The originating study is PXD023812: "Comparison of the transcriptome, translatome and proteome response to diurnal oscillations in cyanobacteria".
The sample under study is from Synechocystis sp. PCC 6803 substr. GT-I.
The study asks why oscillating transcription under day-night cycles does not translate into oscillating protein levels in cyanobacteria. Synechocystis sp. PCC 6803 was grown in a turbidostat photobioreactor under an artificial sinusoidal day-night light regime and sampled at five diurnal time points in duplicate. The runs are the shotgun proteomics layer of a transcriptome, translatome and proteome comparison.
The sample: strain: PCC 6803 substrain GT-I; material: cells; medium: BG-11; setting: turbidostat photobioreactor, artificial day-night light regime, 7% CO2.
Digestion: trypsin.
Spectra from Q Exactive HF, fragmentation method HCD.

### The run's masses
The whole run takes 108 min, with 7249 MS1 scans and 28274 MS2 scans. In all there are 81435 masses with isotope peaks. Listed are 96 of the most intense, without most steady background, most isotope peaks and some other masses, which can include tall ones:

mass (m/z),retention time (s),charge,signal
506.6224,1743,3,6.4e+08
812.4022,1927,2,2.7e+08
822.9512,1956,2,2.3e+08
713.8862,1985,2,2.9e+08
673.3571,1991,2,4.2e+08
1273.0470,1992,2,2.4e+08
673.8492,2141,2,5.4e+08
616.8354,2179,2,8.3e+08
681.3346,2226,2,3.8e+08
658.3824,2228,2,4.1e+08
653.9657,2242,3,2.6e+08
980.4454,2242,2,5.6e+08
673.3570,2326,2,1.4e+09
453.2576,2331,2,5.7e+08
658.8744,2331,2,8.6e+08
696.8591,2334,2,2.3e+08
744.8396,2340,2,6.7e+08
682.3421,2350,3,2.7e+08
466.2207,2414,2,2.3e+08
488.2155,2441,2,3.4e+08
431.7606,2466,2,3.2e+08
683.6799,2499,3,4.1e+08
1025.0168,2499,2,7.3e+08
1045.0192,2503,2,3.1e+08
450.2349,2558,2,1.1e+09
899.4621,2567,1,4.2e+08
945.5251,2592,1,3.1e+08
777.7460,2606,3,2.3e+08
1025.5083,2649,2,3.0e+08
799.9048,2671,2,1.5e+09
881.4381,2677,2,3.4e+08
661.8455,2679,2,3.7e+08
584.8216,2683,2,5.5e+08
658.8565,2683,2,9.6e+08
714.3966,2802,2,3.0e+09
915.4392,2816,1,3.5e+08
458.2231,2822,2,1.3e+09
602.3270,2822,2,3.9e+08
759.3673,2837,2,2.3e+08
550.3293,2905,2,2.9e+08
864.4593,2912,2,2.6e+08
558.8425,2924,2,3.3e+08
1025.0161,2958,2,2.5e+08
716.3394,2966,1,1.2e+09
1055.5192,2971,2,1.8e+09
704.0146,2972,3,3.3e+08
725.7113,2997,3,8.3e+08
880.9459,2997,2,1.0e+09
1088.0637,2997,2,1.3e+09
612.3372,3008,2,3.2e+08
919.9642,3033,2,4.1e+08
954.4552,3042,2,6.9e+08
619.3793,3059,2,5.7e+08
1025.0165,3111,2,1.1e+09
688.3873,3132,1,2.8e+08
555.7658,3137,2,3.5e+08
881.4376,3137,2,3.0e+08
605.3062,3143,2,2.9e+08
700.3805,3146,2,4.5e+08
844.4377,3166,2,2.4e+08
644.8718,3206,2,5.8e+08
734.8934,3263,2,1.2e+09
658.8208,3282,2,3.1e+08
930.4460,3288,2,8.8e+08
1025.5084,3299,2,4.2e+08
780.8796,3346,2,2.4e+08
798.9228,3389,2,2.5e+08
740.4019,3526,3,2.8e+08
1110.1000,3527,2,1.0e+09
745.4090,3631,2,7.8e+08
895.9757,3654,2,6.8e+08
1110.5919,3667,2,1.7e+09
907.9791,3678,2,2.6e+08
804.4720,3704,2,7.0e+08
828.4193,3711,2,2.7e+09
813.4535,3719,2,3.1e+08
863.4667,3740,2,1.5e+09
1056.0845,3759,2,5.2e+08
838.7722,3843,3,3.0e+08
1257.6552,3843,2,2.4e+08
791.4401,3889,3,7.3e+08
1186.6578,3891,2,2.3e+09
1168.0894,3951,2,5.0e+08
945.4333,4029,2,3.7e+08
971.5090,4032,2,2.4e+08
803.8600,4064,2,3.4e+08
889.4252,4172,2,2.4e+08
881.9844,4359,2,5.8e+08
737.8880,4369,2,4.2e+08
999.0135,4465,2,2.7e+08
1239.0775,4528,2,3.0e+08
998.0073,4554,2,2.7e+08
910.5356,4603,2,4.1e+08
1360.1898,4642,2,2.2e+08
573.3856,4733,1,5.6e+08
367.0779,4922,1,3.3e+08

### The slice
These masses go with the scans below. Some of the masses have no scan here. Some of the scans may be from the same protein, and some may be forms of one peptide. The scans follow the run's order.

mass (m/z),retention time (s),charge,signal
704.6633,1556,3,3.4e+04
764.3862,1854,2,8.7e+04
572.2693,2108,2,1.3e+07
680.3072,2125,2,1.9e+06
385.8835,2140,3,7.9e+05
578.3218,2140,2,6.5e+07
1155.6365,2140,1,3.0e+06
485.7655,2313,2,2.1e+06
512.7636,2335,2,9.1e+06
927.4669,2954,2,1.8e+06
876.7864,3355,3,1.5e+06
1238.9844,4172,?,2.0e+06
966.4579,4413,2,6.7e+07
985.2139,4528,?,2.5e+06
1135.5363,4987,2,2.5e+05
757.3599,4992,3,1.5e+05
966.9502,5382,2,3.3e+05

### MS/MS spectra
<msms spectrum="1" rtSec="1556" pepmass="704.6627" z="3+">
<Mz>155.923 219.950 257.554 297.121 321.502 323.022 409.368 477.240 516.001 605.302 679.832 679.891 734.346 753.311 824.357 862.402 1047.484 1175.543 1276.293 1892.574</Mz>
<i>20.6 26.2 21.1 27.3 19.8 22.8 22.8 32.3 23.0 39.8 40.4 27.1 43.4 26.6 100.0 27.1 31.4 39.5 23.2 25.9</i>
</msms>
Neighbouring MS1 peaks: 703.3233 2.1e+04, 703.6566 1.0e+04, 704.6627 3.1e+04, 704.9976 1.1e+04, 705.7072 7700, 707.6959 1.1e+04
Fragment annotation: 477.24: y5 | 753.31: y7 +EM(+15.99) | 824.36: y8 +A | 605.30: b5 | 734.35: b6 +E | 862.40: b7 +Q | 1047.48: b9 +GQ | 1175.54: b10 +Q
Best candidate: RGEYVEQGQQIAEM(+15.99)GSTGR 90%
Protein: Lipoprotein NlpD (nlpD, P74517)

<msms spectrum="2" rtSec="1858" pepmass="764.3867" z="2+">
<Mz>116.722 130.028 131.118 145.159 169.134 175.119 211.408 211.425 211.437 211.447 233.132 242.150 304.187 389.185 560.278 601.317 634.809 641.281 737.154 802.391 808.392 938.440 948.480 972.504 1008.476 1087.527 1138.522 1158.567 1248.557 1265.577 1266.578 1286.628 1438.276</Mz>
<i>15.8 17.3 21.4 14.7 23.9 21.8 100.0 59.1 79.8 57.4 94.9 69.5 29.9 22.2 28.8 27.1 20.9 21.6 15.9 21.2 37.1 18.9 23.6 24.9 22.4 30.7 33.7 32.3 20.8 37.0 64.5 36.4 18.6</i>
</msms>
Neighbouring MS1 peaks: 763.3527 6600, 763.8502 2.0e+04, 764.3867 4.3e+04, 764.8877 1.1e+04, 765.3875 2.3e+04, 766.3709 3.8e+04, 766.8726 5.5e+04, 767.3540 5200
Fragment annotation: 601.32: y5 | 802.39: y7 +SN | 972.50: y9 +GL | 1087.53: y10 +N(+0.98) | 1158.57: y11 +A | 1286.63: y12 +Q | 242.15: b2 +IQ | 634.81: y12-H2O++
Best candidate: IQQAN(+0.98)GLSNPDEIK 90%
Protein: Lipoprotein NlpD (nlpD, P74517)

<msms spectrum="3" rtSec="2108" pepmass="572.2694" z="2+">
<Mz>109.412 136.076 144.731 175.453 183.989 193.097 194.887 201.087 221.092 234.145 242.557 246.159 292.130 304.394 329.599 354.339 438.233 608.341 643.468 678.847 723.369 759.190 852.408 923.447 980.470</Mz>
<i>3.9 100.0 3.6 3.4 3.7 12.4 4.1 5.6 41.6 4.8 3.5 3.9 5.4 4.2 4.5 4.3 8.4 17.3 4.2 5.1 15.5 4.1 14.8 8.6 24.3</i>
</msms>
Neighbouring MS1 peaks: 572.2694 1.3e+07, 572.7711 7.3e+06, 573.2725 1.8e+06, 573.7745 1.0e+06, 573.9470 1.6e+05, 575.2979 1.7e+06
Fragment annotation: 234.15: y2 +SK | 438.23: y4 +GF | 608.34: y6 +GL | 723.37: y7 +N(+0.98) | 852.41: y8 +E | 923.45: y9 +A | 980.47: y10 +G | 221.09: b2 +YG | 292.13: b3 +A | 193.10: a2 | 201.09: int. AE | 136.08: imm(Y)
Best candidate: YGAEN(+0.98)GLGFSK 99%
Protein: Photosystem II reaction center Psb28 protein (psb28, Q55356)

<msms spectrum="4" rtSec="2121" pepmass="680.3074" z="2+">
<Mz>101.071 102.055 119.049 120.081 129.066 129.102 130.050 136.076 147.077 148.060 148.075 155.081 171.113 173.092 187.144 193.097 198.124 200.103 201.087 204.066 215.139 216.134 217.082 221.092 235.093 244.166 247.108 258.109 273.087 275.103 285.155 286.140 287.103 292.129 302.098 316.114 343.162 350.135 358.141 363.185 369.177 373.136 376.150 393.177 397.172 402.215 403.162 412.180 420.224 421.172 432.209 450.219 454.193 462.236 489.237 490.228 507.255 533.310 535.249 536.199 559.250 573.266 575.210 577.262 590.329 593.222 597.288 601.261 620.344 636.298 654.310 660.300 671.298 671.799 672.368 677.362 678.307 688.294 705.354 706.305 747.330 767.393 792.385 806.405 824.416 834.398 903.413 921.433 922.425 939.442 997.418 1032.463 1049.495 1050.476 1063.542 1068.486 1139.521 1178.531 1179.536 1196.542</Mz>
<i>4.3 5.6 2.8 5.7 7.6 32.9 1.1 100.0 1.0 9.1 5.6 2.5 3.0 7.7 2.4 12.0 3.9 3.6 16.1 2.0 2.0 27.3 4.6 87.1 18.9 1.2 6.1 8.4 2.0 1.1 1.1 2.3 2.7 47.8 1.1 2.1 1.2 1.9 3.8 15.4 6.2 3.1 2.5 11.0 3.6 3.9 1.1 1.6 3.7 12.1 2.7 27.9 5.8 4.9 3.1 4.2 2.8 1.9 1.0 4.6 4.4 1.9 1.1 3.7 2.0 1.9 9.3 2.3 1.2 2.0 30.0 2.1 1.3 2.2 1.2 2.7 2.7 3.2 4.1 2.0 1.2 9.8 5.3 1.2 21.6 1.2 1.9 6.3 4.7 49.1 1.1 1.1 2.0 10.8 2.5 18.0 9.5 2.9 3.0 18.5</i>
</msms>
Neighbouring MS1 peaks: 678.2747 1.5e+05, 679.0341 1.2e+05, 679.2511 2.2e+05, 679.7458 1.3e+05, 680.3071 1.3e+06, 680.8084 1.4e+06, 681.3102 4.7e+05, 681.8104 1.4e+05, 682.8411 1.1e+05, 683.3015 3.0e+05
Against scan 3, the neutral mass is about 216.08 Da heavier. Recurring here: scan 3's b2 and b3. Moved by the same mass: scan 3's y2 to 450.22 (y4 here), y4 to 654.31 (y6 here), y6 to 824.42 (y8 here), y7 to 939.44 (y9 here), y8 to 1068.49 (y10 here).
Fragment annotation: 148.06: y1 +E | 235.09: y2 +S | 363.19: y3 +K | 450.22: y4 +S | 597.29: y5 +F | 654.31: y6 +G | 767.39: y7 +L | 824.42: y8 +G | 939.44: y9 +N(+0.98) | 1068.49: y10 +E | 1139.52: y11 +A | 1196.54: y12 +G | 221.09: b2 +YG | 292.13: b3 +A | 421.17: b4 +E | 536.20: b5 +N(+0.98) | 593.22: b6 +G | 706.31: b7 +L | 997.42: b10 +GFS | 130.05: y1-H2O | 217.08: y2-H2O | 432.21: y4-H2O | 636.30: y6-H2O | 806.41: y8-H2O | 921.43: y9-H2O | 1050.48: y10-H2O | 1178.53: y12-H2O | 403.16: b4-H2O | 575.21: b6-H2O | 688.29: b7-H2O | 193.10: a2 | 393.18: a4 | 678.31: a7 | 671.30: prec-H2O++ | 671.80: prec-NH3++ | 101.07: int. GA-CO | 129.07: int. GA | 171.11: int. GL | 173.09: int. AE-CO | 198.12: int. SK-H2O | 201.09: int. AE | 216.13: int. SK | 258.11: int. GAE | 286.14: int. N(+0.98)GL | 302.10: int. EN(+0.98)G | 316.11: int. AEN(+0.98) | 343.16: int. N(+0.98)GLG | 373.14: int. GAEN(+0.98) | 420.22: int. GFSK | 102.06: imm(E) | 120.08: imm(F) | 136.08: imm(Y) | 1179.54: y12-H2O M+1
Best candidate: YGAEN(+0.98)GLGFSKSE 99%
Protein: Photosystem II reaction center Psb28 protein (psb28, Q55356)

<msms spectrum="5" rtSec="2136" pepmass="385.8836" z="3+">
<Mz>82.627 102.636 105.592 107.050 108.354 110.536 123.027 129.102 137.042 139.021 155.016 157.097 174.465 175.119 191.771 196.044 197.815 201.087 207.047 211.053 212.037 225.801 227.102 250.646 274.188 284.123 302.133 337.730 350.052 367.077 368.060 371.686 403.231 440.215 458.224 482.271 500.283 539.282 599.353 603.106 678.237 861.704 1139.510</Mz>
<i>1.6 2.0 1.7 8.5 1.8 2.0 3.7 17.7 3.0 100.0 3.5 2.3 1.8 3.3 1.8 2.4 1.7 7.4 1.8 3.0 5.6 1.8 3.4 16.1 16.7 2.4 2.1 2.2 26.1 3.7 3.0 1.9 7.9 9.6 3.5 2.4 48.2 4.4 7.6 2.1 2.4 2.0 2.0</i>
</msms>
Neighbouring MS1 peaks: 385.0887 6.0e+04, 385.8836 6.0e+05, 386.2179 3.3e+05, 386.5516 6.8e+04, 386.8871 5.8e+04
Fragment annotation: 175.12: y1 +R | 274.19: y2 +V | 403.23: y3 +E | 500.28: y4 +P | 250.65: y4++ | 599.35: y5 +V | 157.10: b2 +GV | 458.22: b5 +AET | 482.27: y4-H2O | 440.22: b5-H2O | 539.28: b6-H2O | 129.10: a2 | 201.09: int. AE | 227.10: int. PE | 284.12: int. AET-H2O | 302.13: int. AET
Best candidate: GVAETVVPEVR 99%
Protein: Photosystem II reaction center Psb28 protein (psb28, Q55356)

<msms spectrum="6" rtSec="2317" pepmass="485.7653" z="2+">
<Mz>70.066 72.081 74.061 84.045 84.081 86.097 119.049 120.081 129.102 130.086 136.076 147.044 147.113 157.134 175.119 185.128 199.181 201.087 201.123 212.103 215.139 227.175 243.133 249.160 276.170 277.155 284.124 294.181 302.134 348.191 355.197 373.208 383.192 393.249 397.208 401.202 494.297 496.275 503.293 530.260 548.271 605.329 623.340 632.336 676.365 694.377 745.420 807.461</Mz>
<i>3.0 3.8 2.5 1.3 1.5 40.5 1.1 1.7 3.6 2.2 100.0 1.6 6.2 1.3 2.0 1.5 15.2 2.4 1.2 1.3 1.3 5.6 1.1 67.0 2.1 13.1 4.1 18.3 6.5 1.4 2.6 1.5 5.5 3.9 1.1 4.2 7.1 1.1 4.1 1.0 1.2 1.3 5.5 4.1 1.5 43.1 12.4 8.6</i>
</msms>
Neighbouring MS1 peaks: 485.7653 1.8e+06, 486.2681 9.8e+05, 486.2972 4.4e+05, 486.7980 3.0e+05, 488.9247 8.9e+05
Fragment annotation: 147.11: y1 +K | 294.18: y2 +F | 393.25: y3 +V | 494.30: y4 +T | 623.34: y5 +E | 694.38: y6 +A | 807.46: y7 +L | 277.16: b2 +YL | 348.19: b3 +A | 129.10: y1-H2O | 130.09: y1-NH3 | 276.17: y2-H2O | 605.33: y5-H2O | 676.37: y6-H2O | 249.16: a2 | 157.13: int. LA-CO | 185.13: int. LA | 201.09: int. AE | 201.12: int. TV | 284.12: int. AET-H2O | 302.13: int. AET | 401.20: int. AETV | 72.08: imm(V) | 74.06: imm(T) | 84.05: imm(E-H2O) | 84.08: imm(K-NH3) | 86.10: imm(L/I) | 120.08: imm(F) | 136.08: imm(Y)
Best candidate: YLAETVFK 99%
Protein: Asparagine--tRNA ligase (asnS, P52276)

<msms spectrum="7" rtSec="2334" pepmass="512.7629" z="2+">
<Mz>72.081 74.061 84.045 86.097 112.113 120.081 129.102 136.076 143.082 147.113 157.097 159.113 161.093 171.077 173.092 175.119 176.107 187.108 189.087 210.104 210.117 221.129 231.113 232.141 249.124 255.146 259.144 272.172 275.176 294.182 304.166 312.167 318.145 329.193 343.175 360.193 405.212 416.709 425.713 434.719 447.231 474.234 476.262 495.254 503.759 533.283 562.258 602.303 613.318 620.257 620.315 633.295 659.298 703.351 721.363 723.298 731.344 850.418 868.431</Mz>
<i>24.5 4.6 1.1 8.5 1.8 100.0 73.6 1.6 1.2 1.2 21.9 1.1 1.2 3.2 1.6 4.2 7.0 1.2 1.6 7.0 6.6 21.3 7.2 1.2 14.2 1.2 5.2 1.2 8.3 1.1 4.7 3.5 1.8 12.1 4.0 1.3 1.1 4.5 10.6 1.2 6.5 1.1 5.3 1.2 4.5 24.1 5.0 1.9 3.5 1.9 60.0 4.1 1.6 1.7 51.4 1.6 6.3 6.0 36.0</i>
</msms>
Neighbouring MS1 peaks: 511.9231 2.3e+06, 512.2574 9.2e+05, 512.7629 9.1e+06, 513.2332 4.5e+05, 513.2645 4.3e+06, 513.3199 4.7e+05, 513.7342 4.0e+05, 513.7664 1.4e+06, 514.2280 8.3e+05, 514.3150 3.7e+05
Fragment annotation: 175.12: y1 +R | 272.17: y2 +P | 329.19: y3 +G | 476.26: y4 +F | 533.28: y5 +G | 620.32: y6 +S | 721.36: y7 +T | 868.43: y8 +F | 434.72: y8++ | 157.10: b2 +GV | 304.17: b3 +F | 405.21: b4 +T | 255.15: y2-NH3 | 312.17: y3-NH3 | 602.30: y6-H2O | 703.35: y7-H2O | 425.71: y8-H2O++ | 474.23: b5-H2O | 129.10: a2 | 503.76: prec-H2O++ | 161.09: int. TS-CO | 171.08: int. TS-H2O | 189.09: int. TS | 221.13: int. FT-CO | 231.11: int. FT-H2O | 249.12: int. FT | 72.08: imm(V) | 74.06: imm(T) | 120.08: imm(F)
Best candidate: GVFTSGFGPR 99%
Protein: Lipoprotein NlpD (nlpD, P74517)

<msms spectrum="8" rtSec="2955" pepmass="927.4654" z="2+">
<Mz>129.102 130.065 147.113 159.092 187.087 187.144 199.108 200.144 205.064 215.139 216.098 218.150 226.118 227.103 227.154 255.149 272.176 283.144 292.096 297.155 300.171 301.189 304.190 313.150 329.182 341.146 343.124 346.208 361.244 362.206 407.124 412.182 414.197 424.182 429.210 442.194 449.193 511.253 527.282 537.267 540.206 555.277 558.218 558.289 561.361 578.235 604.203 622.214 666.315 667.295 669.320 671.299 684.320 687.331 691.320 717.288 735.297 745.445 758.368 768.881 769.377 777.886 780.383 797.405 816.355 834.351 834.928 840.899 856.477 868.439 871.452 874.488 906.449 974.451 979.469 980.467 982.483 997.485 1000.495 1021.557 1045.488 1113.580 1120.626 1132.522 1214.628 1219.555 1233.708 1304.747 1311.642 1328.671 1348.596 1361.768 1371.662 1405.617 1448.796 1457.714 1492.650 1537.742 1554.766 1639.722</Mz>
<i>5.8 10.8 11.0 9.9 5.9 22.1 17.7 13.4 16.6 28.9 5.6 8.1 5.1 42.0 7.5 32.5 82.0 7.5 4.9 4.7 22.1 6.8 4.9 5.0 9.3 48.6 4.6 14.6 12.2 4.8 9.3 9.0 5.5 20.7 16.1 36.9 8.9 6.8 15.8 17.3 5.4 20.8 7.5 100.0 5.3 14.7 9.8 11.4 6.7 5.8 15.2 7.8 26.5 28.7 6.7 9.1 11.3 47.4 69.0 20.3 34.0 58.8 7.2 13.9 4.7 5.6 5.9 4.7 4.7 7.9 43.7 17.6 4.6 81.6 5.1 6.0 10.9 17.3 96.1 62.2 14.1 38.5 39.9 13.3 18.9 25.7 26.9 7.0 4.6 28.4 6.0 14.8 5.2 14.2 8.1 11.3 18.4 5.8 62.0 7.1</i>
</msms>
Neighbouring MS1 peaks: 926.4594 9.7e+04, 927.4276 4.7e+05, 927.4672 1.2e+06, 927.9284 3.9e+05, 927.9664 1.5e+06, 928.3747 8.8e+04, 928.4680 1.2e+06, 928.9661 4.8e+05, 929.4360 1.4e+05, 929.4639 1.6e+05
Fragment annotation: 147.11: y1 +K | 218.15: y2 +A | 346.21: y3 +Q | 558.29: y5 +PD | 687.33: y6 +E | 758.37: y7 +A | 871.45: y8 +I | 1000.50: y9 +E | 1113.58: y10 +I | 1214.63: y11 +T | 1328.67: y12 +N | 1457.71: y13 +E | 1554.77: y14 +P | 777.89: y14++ | 300.17: b2 +WL | 129.10: y1-H2O | 329.18: y3-NH3 | 669.32: y6-H2O | 982.48: y9-H2O | 1311.64: y12-NH3 | 1537.74: y14-NH3 | 768.88: y14-H2O++ | 769.38: y14-NH3++ | 272.18: a2 | 187.14: int. TI-CO | 199.11: int. PE-CO | 215.14: int. TI | 216.10: int. NT | 227.10: int. PE | 341.15: int. PEN | 412.18: int. PDQA | 442.19: int. PENT | 555.28: int. PENTI | 684.32: int. PENTIE | 159.09: imm(W)
Best candidate: WLPENTIEIAEPDQAK 99%
Protein: Probable transcriptional regulatory protein slr0989 (slr0989, P74514)
Probable co-eluting peptide: M(+15.99)GSDSGALVFEPSTVTIK, 2+, precursor 927.96. Ions: 205.06: b2 | 292.10: b3 | 361.24: y3 | 407.12: b4 | 561.36: y5 | 622.21: b7 | 735.30: b8 | 745.45: y7 | 874.49: y8 | 1021.56: y9 | 1120.63: y10 | 1233.71: y11 | 1304.75: y12 | 1361.77: y13 | 1448.80: y14

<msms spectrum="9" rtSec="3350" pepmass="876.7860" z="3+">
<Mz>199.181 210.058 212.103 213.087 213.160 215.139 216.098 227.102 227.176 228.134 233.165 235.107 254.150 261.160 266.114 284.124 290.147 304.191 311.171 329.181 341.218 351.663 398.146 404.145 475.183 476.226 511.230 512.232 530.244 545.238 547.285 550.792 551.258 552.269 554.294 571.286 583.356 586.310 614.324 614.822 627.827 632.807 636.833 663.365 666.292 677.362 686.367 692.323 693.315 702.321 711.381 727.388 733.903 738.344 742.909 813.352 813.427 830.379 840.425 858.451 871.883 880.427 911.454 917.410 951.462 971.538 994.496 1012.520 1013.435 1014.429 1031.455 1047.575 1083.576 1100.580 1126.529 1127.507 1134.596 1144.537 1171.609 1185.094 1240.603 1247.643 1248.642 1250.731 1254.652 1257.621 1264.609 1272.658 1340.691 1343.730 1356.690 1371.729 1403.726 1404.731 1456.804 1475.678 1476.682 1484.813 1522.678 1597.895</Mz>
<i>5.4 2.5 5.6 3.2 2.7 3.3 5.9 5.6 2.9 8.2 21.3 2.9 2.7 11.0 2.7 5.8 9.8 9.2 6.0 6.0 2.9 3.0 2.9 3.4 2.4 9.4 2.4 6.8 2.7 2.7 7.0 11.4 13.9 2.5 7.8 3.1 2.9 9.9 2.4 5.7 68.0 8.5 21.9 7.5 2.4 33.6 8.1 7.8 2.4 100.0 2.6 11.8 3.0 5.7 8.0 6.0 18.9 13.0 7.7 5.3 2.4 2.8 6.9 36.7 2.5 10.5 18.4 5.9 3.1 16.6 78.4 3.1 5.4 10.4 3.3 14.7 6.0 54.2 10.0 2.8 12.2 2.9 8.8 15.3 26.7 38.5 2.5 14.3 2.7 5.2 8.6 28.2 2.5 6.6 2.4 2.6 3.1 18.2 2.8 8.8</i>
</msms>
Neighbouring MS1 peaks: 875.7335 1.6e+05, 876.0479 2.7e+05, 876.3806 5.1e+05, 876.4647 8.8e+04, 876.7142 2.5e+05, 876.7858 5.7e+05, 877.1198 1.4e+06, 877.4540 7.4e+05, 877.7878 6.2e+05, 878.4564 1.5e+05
Fragment annotation: 290.15: y2 +DR | 476.23: y3 +W | 702.32: y5 +PE | 351.66: y5++ | 830.38: y6 +Q | 917.41: y7 +S | 1031.46: y8 +N | 1144.54: y9 +L | 1257.62: y10 +I | 1356.69: y11 +V | 261.16: b2 +FI | 686.37: b6 | 858.45: b8 +TA | 971.54: b9 +I | 1100.58: b10 +E | 550.79: b10++ | 1171.61: b11 +A | 586.31: b11++ | 1272.66: b12 +T | 636.83: b12++ | 1371.73: b13 +V | 1484.81: b14 +I | 742.91: b14++ | 1597.90: b15 +L | 813.35: y6-NH3 | 1013.44: y8-H2O | 1014.43: y8-NH3 | 1126.53: y9-H2O | 1127.51: y9-NH3 | 1240.60: y10-NH3 | 1254.65: b12-H2O | 627.83: b12-H2O++ | 677.36: b13-H2O++ | 733.90: b14-H2O++ | 233.17: a2 | 1343.73: a13 | 199.18: int. IL-CO | 213.16: int. VI | 216.10: int. SQ | 227.10: int. PE | 227.18: int. IL | 228.13: int. LN | 341.22: int. ILN
Best candidate: FIN(+0.98)GRPTAIEATVILNSQPEWDR 70%
Protein: Photosystem II reaction center Psb28 protein (psb28, Q55356), if the peptide is right

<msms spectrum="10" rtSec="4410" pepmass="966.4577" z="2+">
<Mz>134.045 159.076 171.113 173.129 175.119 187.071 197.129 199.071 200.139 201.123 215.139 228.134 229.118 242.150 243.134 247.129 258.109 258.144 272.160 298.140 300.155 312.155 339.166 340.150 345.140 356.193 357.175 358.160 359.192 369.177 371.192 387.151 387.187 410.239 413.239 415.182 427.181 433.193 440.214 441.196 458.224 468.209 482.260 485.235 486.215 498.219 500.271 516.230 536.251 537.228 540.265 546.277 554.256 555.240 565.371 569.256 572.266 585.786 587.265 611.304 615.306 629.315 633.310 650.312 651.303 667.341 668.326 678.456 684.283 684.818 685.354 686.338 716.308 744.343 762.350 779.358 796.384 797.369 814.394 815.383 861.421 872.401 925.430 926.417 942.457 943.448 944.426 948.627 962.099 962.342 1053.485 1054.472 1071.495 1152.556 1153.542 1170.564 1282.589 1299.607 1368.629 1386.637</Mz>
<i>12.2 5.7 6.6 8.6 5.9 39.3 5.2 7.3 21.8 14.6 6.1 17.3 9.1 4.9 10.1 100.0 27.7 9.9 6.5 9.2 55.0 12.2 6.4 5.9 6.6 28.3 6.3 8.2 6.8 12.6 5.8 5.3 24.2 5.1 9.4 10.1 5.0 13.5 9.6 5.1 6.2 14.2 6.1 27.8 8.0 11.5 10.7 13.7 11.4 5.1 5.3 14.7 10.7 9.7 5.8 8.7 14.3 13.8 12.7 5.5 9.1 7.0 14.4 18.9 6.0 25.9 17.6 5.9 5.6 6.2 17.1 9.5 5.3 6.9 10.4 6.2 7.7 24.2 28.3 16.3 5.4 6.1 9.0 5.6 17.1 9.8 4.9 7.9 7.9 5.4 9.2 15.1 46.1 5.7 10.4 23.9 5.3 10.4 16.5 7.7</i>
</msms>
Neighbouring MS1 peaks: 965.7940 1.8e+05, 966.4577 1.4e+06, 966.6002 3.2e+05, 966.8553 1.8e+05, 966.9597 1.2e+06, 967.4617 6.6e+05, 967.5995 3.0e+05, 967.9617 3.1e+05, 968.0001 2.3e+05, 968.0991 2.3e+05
Fragment annotation: 134.05: y1 +D | 247.13: y2 +L | 433.19: y4 +GE | 546.28: y5 +L | 633.31: y6 +S | 762.35: y7 +E | 861.42: y8 +V | 228.13: b2 +NL | 356.19: b3 +Q | 485.24: b4 +E | 572.27: b5 +S | 685.35: b6 +L | 814.39: b7 +E | 942.46: b8 +Q | 1071.50: b9 +E | 1170.56: b10 +V | 1299.61: b11 +E | 1386.64: b12 +S | 229.12: y2-H2O | 358.16: y3-H2O | 415.18: y4-H2O | 744.34: y7-H2O | 339.17: b3-NH3 | 468.21: b4-NH3 | 554.26: b5-H2O | 555.24: b5-NH3 | 667.34: b6-H2O | 668.33: b6-NH3 | 796.38: b7-H2O | 797.37: b7-NH3 | 925.43: b8-NH3 | 1053.49: b9-H2O | 1054.47: b9-NH3 | 1152.56: b10-H2O | 1153.54: b10-NH3 | 1282.59: b11-NH3 | 1368.63: b12-H2O | 200.14: a2 | 159.08: int. GE-CO | 171.11: int. LG | 173.13: int. SL-CO | 187.07: int. GE | 201.12: int. SL | 215.14: int. LE-CO | 242.15: int. LQ | 243.13: int. LE | 258.11: int. QE | 258.14: int. SLG | 300.16: int. LGE | 345.14: int. QES | 357.18: int. QEV | 371.19: int. LQE | 387.15: int. EQE | 387.19: int. ESLG | 413.24: int. LGEL | 458.22: int. LQES
Best candidate: NLQESLEQEVESLGELD 99%
Protein: Slr0443 protein (slr0443, P74379)

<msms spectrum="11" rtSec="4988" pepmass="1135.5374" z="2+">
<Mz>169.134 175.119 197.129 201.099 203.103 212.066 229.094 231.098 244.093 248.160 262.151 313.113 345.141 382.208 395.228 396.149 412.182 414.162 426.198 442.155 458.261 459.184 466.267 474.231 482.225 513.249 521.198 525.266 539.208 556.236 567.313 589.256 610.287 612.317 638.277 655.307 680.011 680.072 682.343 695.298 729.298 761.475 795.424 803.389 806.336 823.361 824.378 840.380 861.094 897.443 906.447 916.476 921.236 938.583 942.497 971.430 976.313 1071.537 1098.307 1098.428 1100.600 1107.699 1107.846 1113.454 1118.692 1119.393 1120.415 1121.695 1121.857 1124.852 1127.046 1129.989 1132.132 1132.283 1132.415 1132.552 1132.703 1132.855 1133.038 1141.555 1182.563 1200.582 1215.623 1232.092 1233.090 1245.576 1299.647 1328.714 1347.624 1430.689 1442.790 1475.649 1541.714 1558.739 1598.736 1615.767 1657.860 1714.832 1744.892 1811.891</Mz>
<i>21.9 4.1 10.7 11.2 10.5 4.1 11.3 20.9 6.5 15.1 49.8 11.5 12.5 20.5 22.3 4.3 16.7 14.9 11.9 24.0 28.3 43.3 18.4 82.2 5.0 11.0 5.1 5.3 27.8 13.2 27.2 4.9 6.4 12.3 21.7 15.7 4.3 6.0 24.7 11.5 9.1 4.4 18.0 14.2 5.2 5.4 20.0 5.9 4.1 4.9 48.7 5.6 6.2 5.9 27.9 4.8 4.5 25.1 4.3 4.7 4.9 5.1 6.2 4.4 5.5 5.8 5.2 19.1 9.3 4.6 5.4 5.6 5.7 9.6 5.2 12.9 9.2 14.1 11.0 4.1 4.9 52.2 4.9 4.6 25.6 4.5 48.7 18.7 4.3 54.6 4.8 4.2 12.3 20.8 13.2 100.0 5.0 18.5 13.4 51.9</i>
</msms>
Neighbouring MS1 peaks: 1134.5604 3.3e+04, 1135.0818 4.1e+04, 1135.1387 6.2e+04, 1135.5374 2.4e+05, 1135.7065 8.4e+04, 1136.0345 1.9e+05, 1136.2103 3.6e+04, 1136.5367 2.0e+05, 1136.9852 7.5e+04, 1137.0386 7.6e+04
Fragment annotation: 248.16: y2 +TK | 395.23: y3 +F | 466.27: y4 +A | 567.31: y5 +T | 682.34: y6 +D | 795.42: y7 +L | 942.50: y8 +F | 1071.54: y9 +E | 1200.58: y10 +E | 1299.65: y11 +V | 1430.69: y12 +M | 1558.74: y13 +Q | 1615.77: y14 +G | 1714.83: y15 +V | 1811.89: y16 +P | 906.45: y16++ | 231.10: b2 +TE | 345.14: b3 +N | 459.18: b4 +N | 556.24: b5 +P | 655.31: b6 +V | 840.38: b8 +GQ | 971.43: b9 +M | 1475.65: b13 | 1182.56: y10-H2O | 1541.71: y13-NH3 | 1598.74: y14-NH3 | 897.44: y16-H2O++ | 442.16: b4-NH3 | 539.21: b5-NH3 | 638.28: b6-NH3 | 695.30: b7-NH3 | 823.36: b8-NH3 | 203.10: a2 | 169.13: int. PV-CO | 197.13: int. PV | 201.10: int. NN-CO | 229.09: int. NN | 244.09: int. EN | 382.21: int. PVGQ | 513.25: int. PVGQM | 612.32: int. PVGQMV
Best candidate: TENNPVGQMVEEFLDTAFTK 99%
Protein: Protease (pqqE, P74305)

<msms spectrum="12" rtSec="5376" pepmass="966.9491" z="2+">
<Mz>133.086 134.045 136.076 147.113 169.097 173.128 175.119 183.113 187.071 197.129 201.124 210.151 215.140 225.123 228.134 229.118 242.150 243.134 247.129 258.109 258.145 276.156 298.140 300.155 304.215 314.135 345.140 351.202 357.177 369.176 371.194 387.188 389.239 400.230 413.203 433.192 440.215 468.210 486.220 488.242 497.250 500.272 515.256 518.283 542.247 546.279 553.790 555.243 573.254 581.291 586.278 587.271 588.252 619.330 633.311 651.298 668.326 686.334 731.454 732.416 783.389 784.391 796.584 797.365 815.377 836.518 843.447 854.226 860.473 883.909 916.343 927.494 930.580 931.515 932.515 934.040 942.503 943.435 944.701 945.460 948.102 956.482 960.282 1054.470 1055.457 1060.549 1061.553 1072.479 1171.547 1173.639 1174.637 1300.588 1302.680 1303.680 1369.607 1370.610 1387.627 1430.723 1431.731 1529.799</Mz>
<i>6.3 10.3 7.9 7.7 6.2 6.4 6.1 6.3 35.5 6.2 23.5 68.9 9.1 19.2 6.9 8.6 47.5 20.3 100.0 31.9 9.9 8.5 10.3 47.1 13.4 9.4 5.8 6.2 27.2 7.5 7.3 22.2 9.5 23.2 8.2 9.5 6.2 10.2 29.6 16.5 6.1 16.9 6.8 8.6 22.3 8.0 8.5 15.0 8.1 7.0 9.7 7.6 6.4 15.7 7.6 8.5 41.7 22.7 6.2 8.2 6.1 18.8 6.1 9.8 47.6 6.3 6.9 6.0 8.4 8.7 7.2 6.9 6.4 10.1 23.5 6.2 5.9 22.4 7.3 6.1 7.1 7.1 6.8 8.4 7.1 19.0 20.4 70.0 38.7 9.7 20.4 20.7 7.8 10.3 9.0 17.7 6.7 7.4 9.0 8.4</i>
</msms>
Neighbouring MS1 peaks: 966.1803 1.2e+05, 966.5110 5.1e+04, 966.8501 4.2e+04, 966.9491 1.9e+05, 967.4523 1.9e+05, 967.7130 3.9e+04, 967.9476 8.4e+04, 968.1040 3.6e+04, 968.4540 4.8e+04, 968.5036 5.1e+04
Relative to scan 10, this peptide measures about 0.98 Da heavier. The peaks in common include scan 10's y1, y2, y4, y5 and y6. Shifted by that mass: scan 10's b2 to 229.12, b3 to 357.18, b4 to 486.22, b5 to 573.25, b6 to 686.33.
Fragment annotation: 134.05: y1 +D | 247.13: y2 +L | 433.19: y4 +GE | 546.28: y5 +L | 633.31: y6 +S | 229.12: b2 +N(+0.98)L | 357.18: b3 +Q | 486.22: b4 +E | 573.25: b5 +S | 686.33: b6 +L | 815.38: b7 +E | 943.44: b8 +Q | 1072.48: b9 +E | 1171.55: b10 +V | 1300.59: b11 +E | 1387.63: b12 +S | 468.21: b4-H2O | 555.24: b5-H2O | 668.33: b6-H2O | 797.37: b7-H2O | 1054.47: b9-H2O | 1055.46: b9-NH3 | 1369.61: b12-H2O | 1370.61: b12-NH3 | 201.12: a2 | 258.15: int. SLG | 300.16: int. LGE | 345.14: int. QES | 371.19: int. LQE | 387.19: int. ESLG
Best candidate: N(+0.98)LQESLEQEVESLGELD 80% / NLQ(+0.98)ESLEQEVESLGELD 15%
Localization is not certain.
Protein: Slr0443 protein (slr0443, P74379)

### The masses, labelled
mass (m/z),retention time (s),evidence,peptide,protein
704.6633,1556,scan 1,RGEYVEQGQQIAEM(+15.99)GSTGR,nlpD
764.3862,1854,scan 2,IQQAN(+0.98)GLSNPDEIK,nlpD
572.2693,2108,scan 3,YGAEN(+0.98)GLGFSK,psb28
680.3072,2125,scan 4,YGAEN(+0.98)GLGFSKSE,psb28
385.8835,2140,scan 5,GVAETVVPEVR,psb28
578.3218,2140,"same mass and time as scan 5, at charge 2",GVAETVVPEVR,psb28
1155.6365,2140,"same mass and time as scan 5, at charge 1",GVAETVVPEVR,psb28
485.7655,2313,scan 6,YLAETVFK,asnS
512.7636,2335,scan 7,GVFTSGFGPR,nlpD
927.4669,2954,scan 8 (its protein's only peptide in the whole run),WLPENTIEIAEPDQAK,slr0989 (rests on one peptide)
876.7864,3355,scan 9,FIN(+0.98)GRPTAIEATVILNSQPEWDR (uncertain),"psb28, if the peptide is right"
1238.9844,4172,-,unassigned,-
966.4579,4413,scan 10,NLQESLEQEVESLGELD,Slr0443 protein (P74379)
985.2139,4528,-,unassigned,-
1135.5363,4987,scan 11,TENNPVGQMVEEFLDTAFTK,pqqE
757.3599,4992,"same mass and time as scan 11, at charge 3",TENNPVGQMVEEFLDTAFTK,pqqE
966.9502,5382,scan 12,N(+0.98)LQESLEQEVESLGELD (site uncertain),Slr0443 protein (P74379)

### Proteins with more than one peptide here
- Scans 1, 2 and 7: 3 peptides of Lipoprotein NlpD (nlpD, P74517). These scans cover residues 400-413, 598-607 and 669-687 of its 715 residues.
- Scans 3, 4 and 5: 3 peptides of Photosystem II reaction center Psb28 protein (psb28, Q55356). These scans cover residues 9-19 and 100-112 of its 112 residues. Scan 9 may belong here too.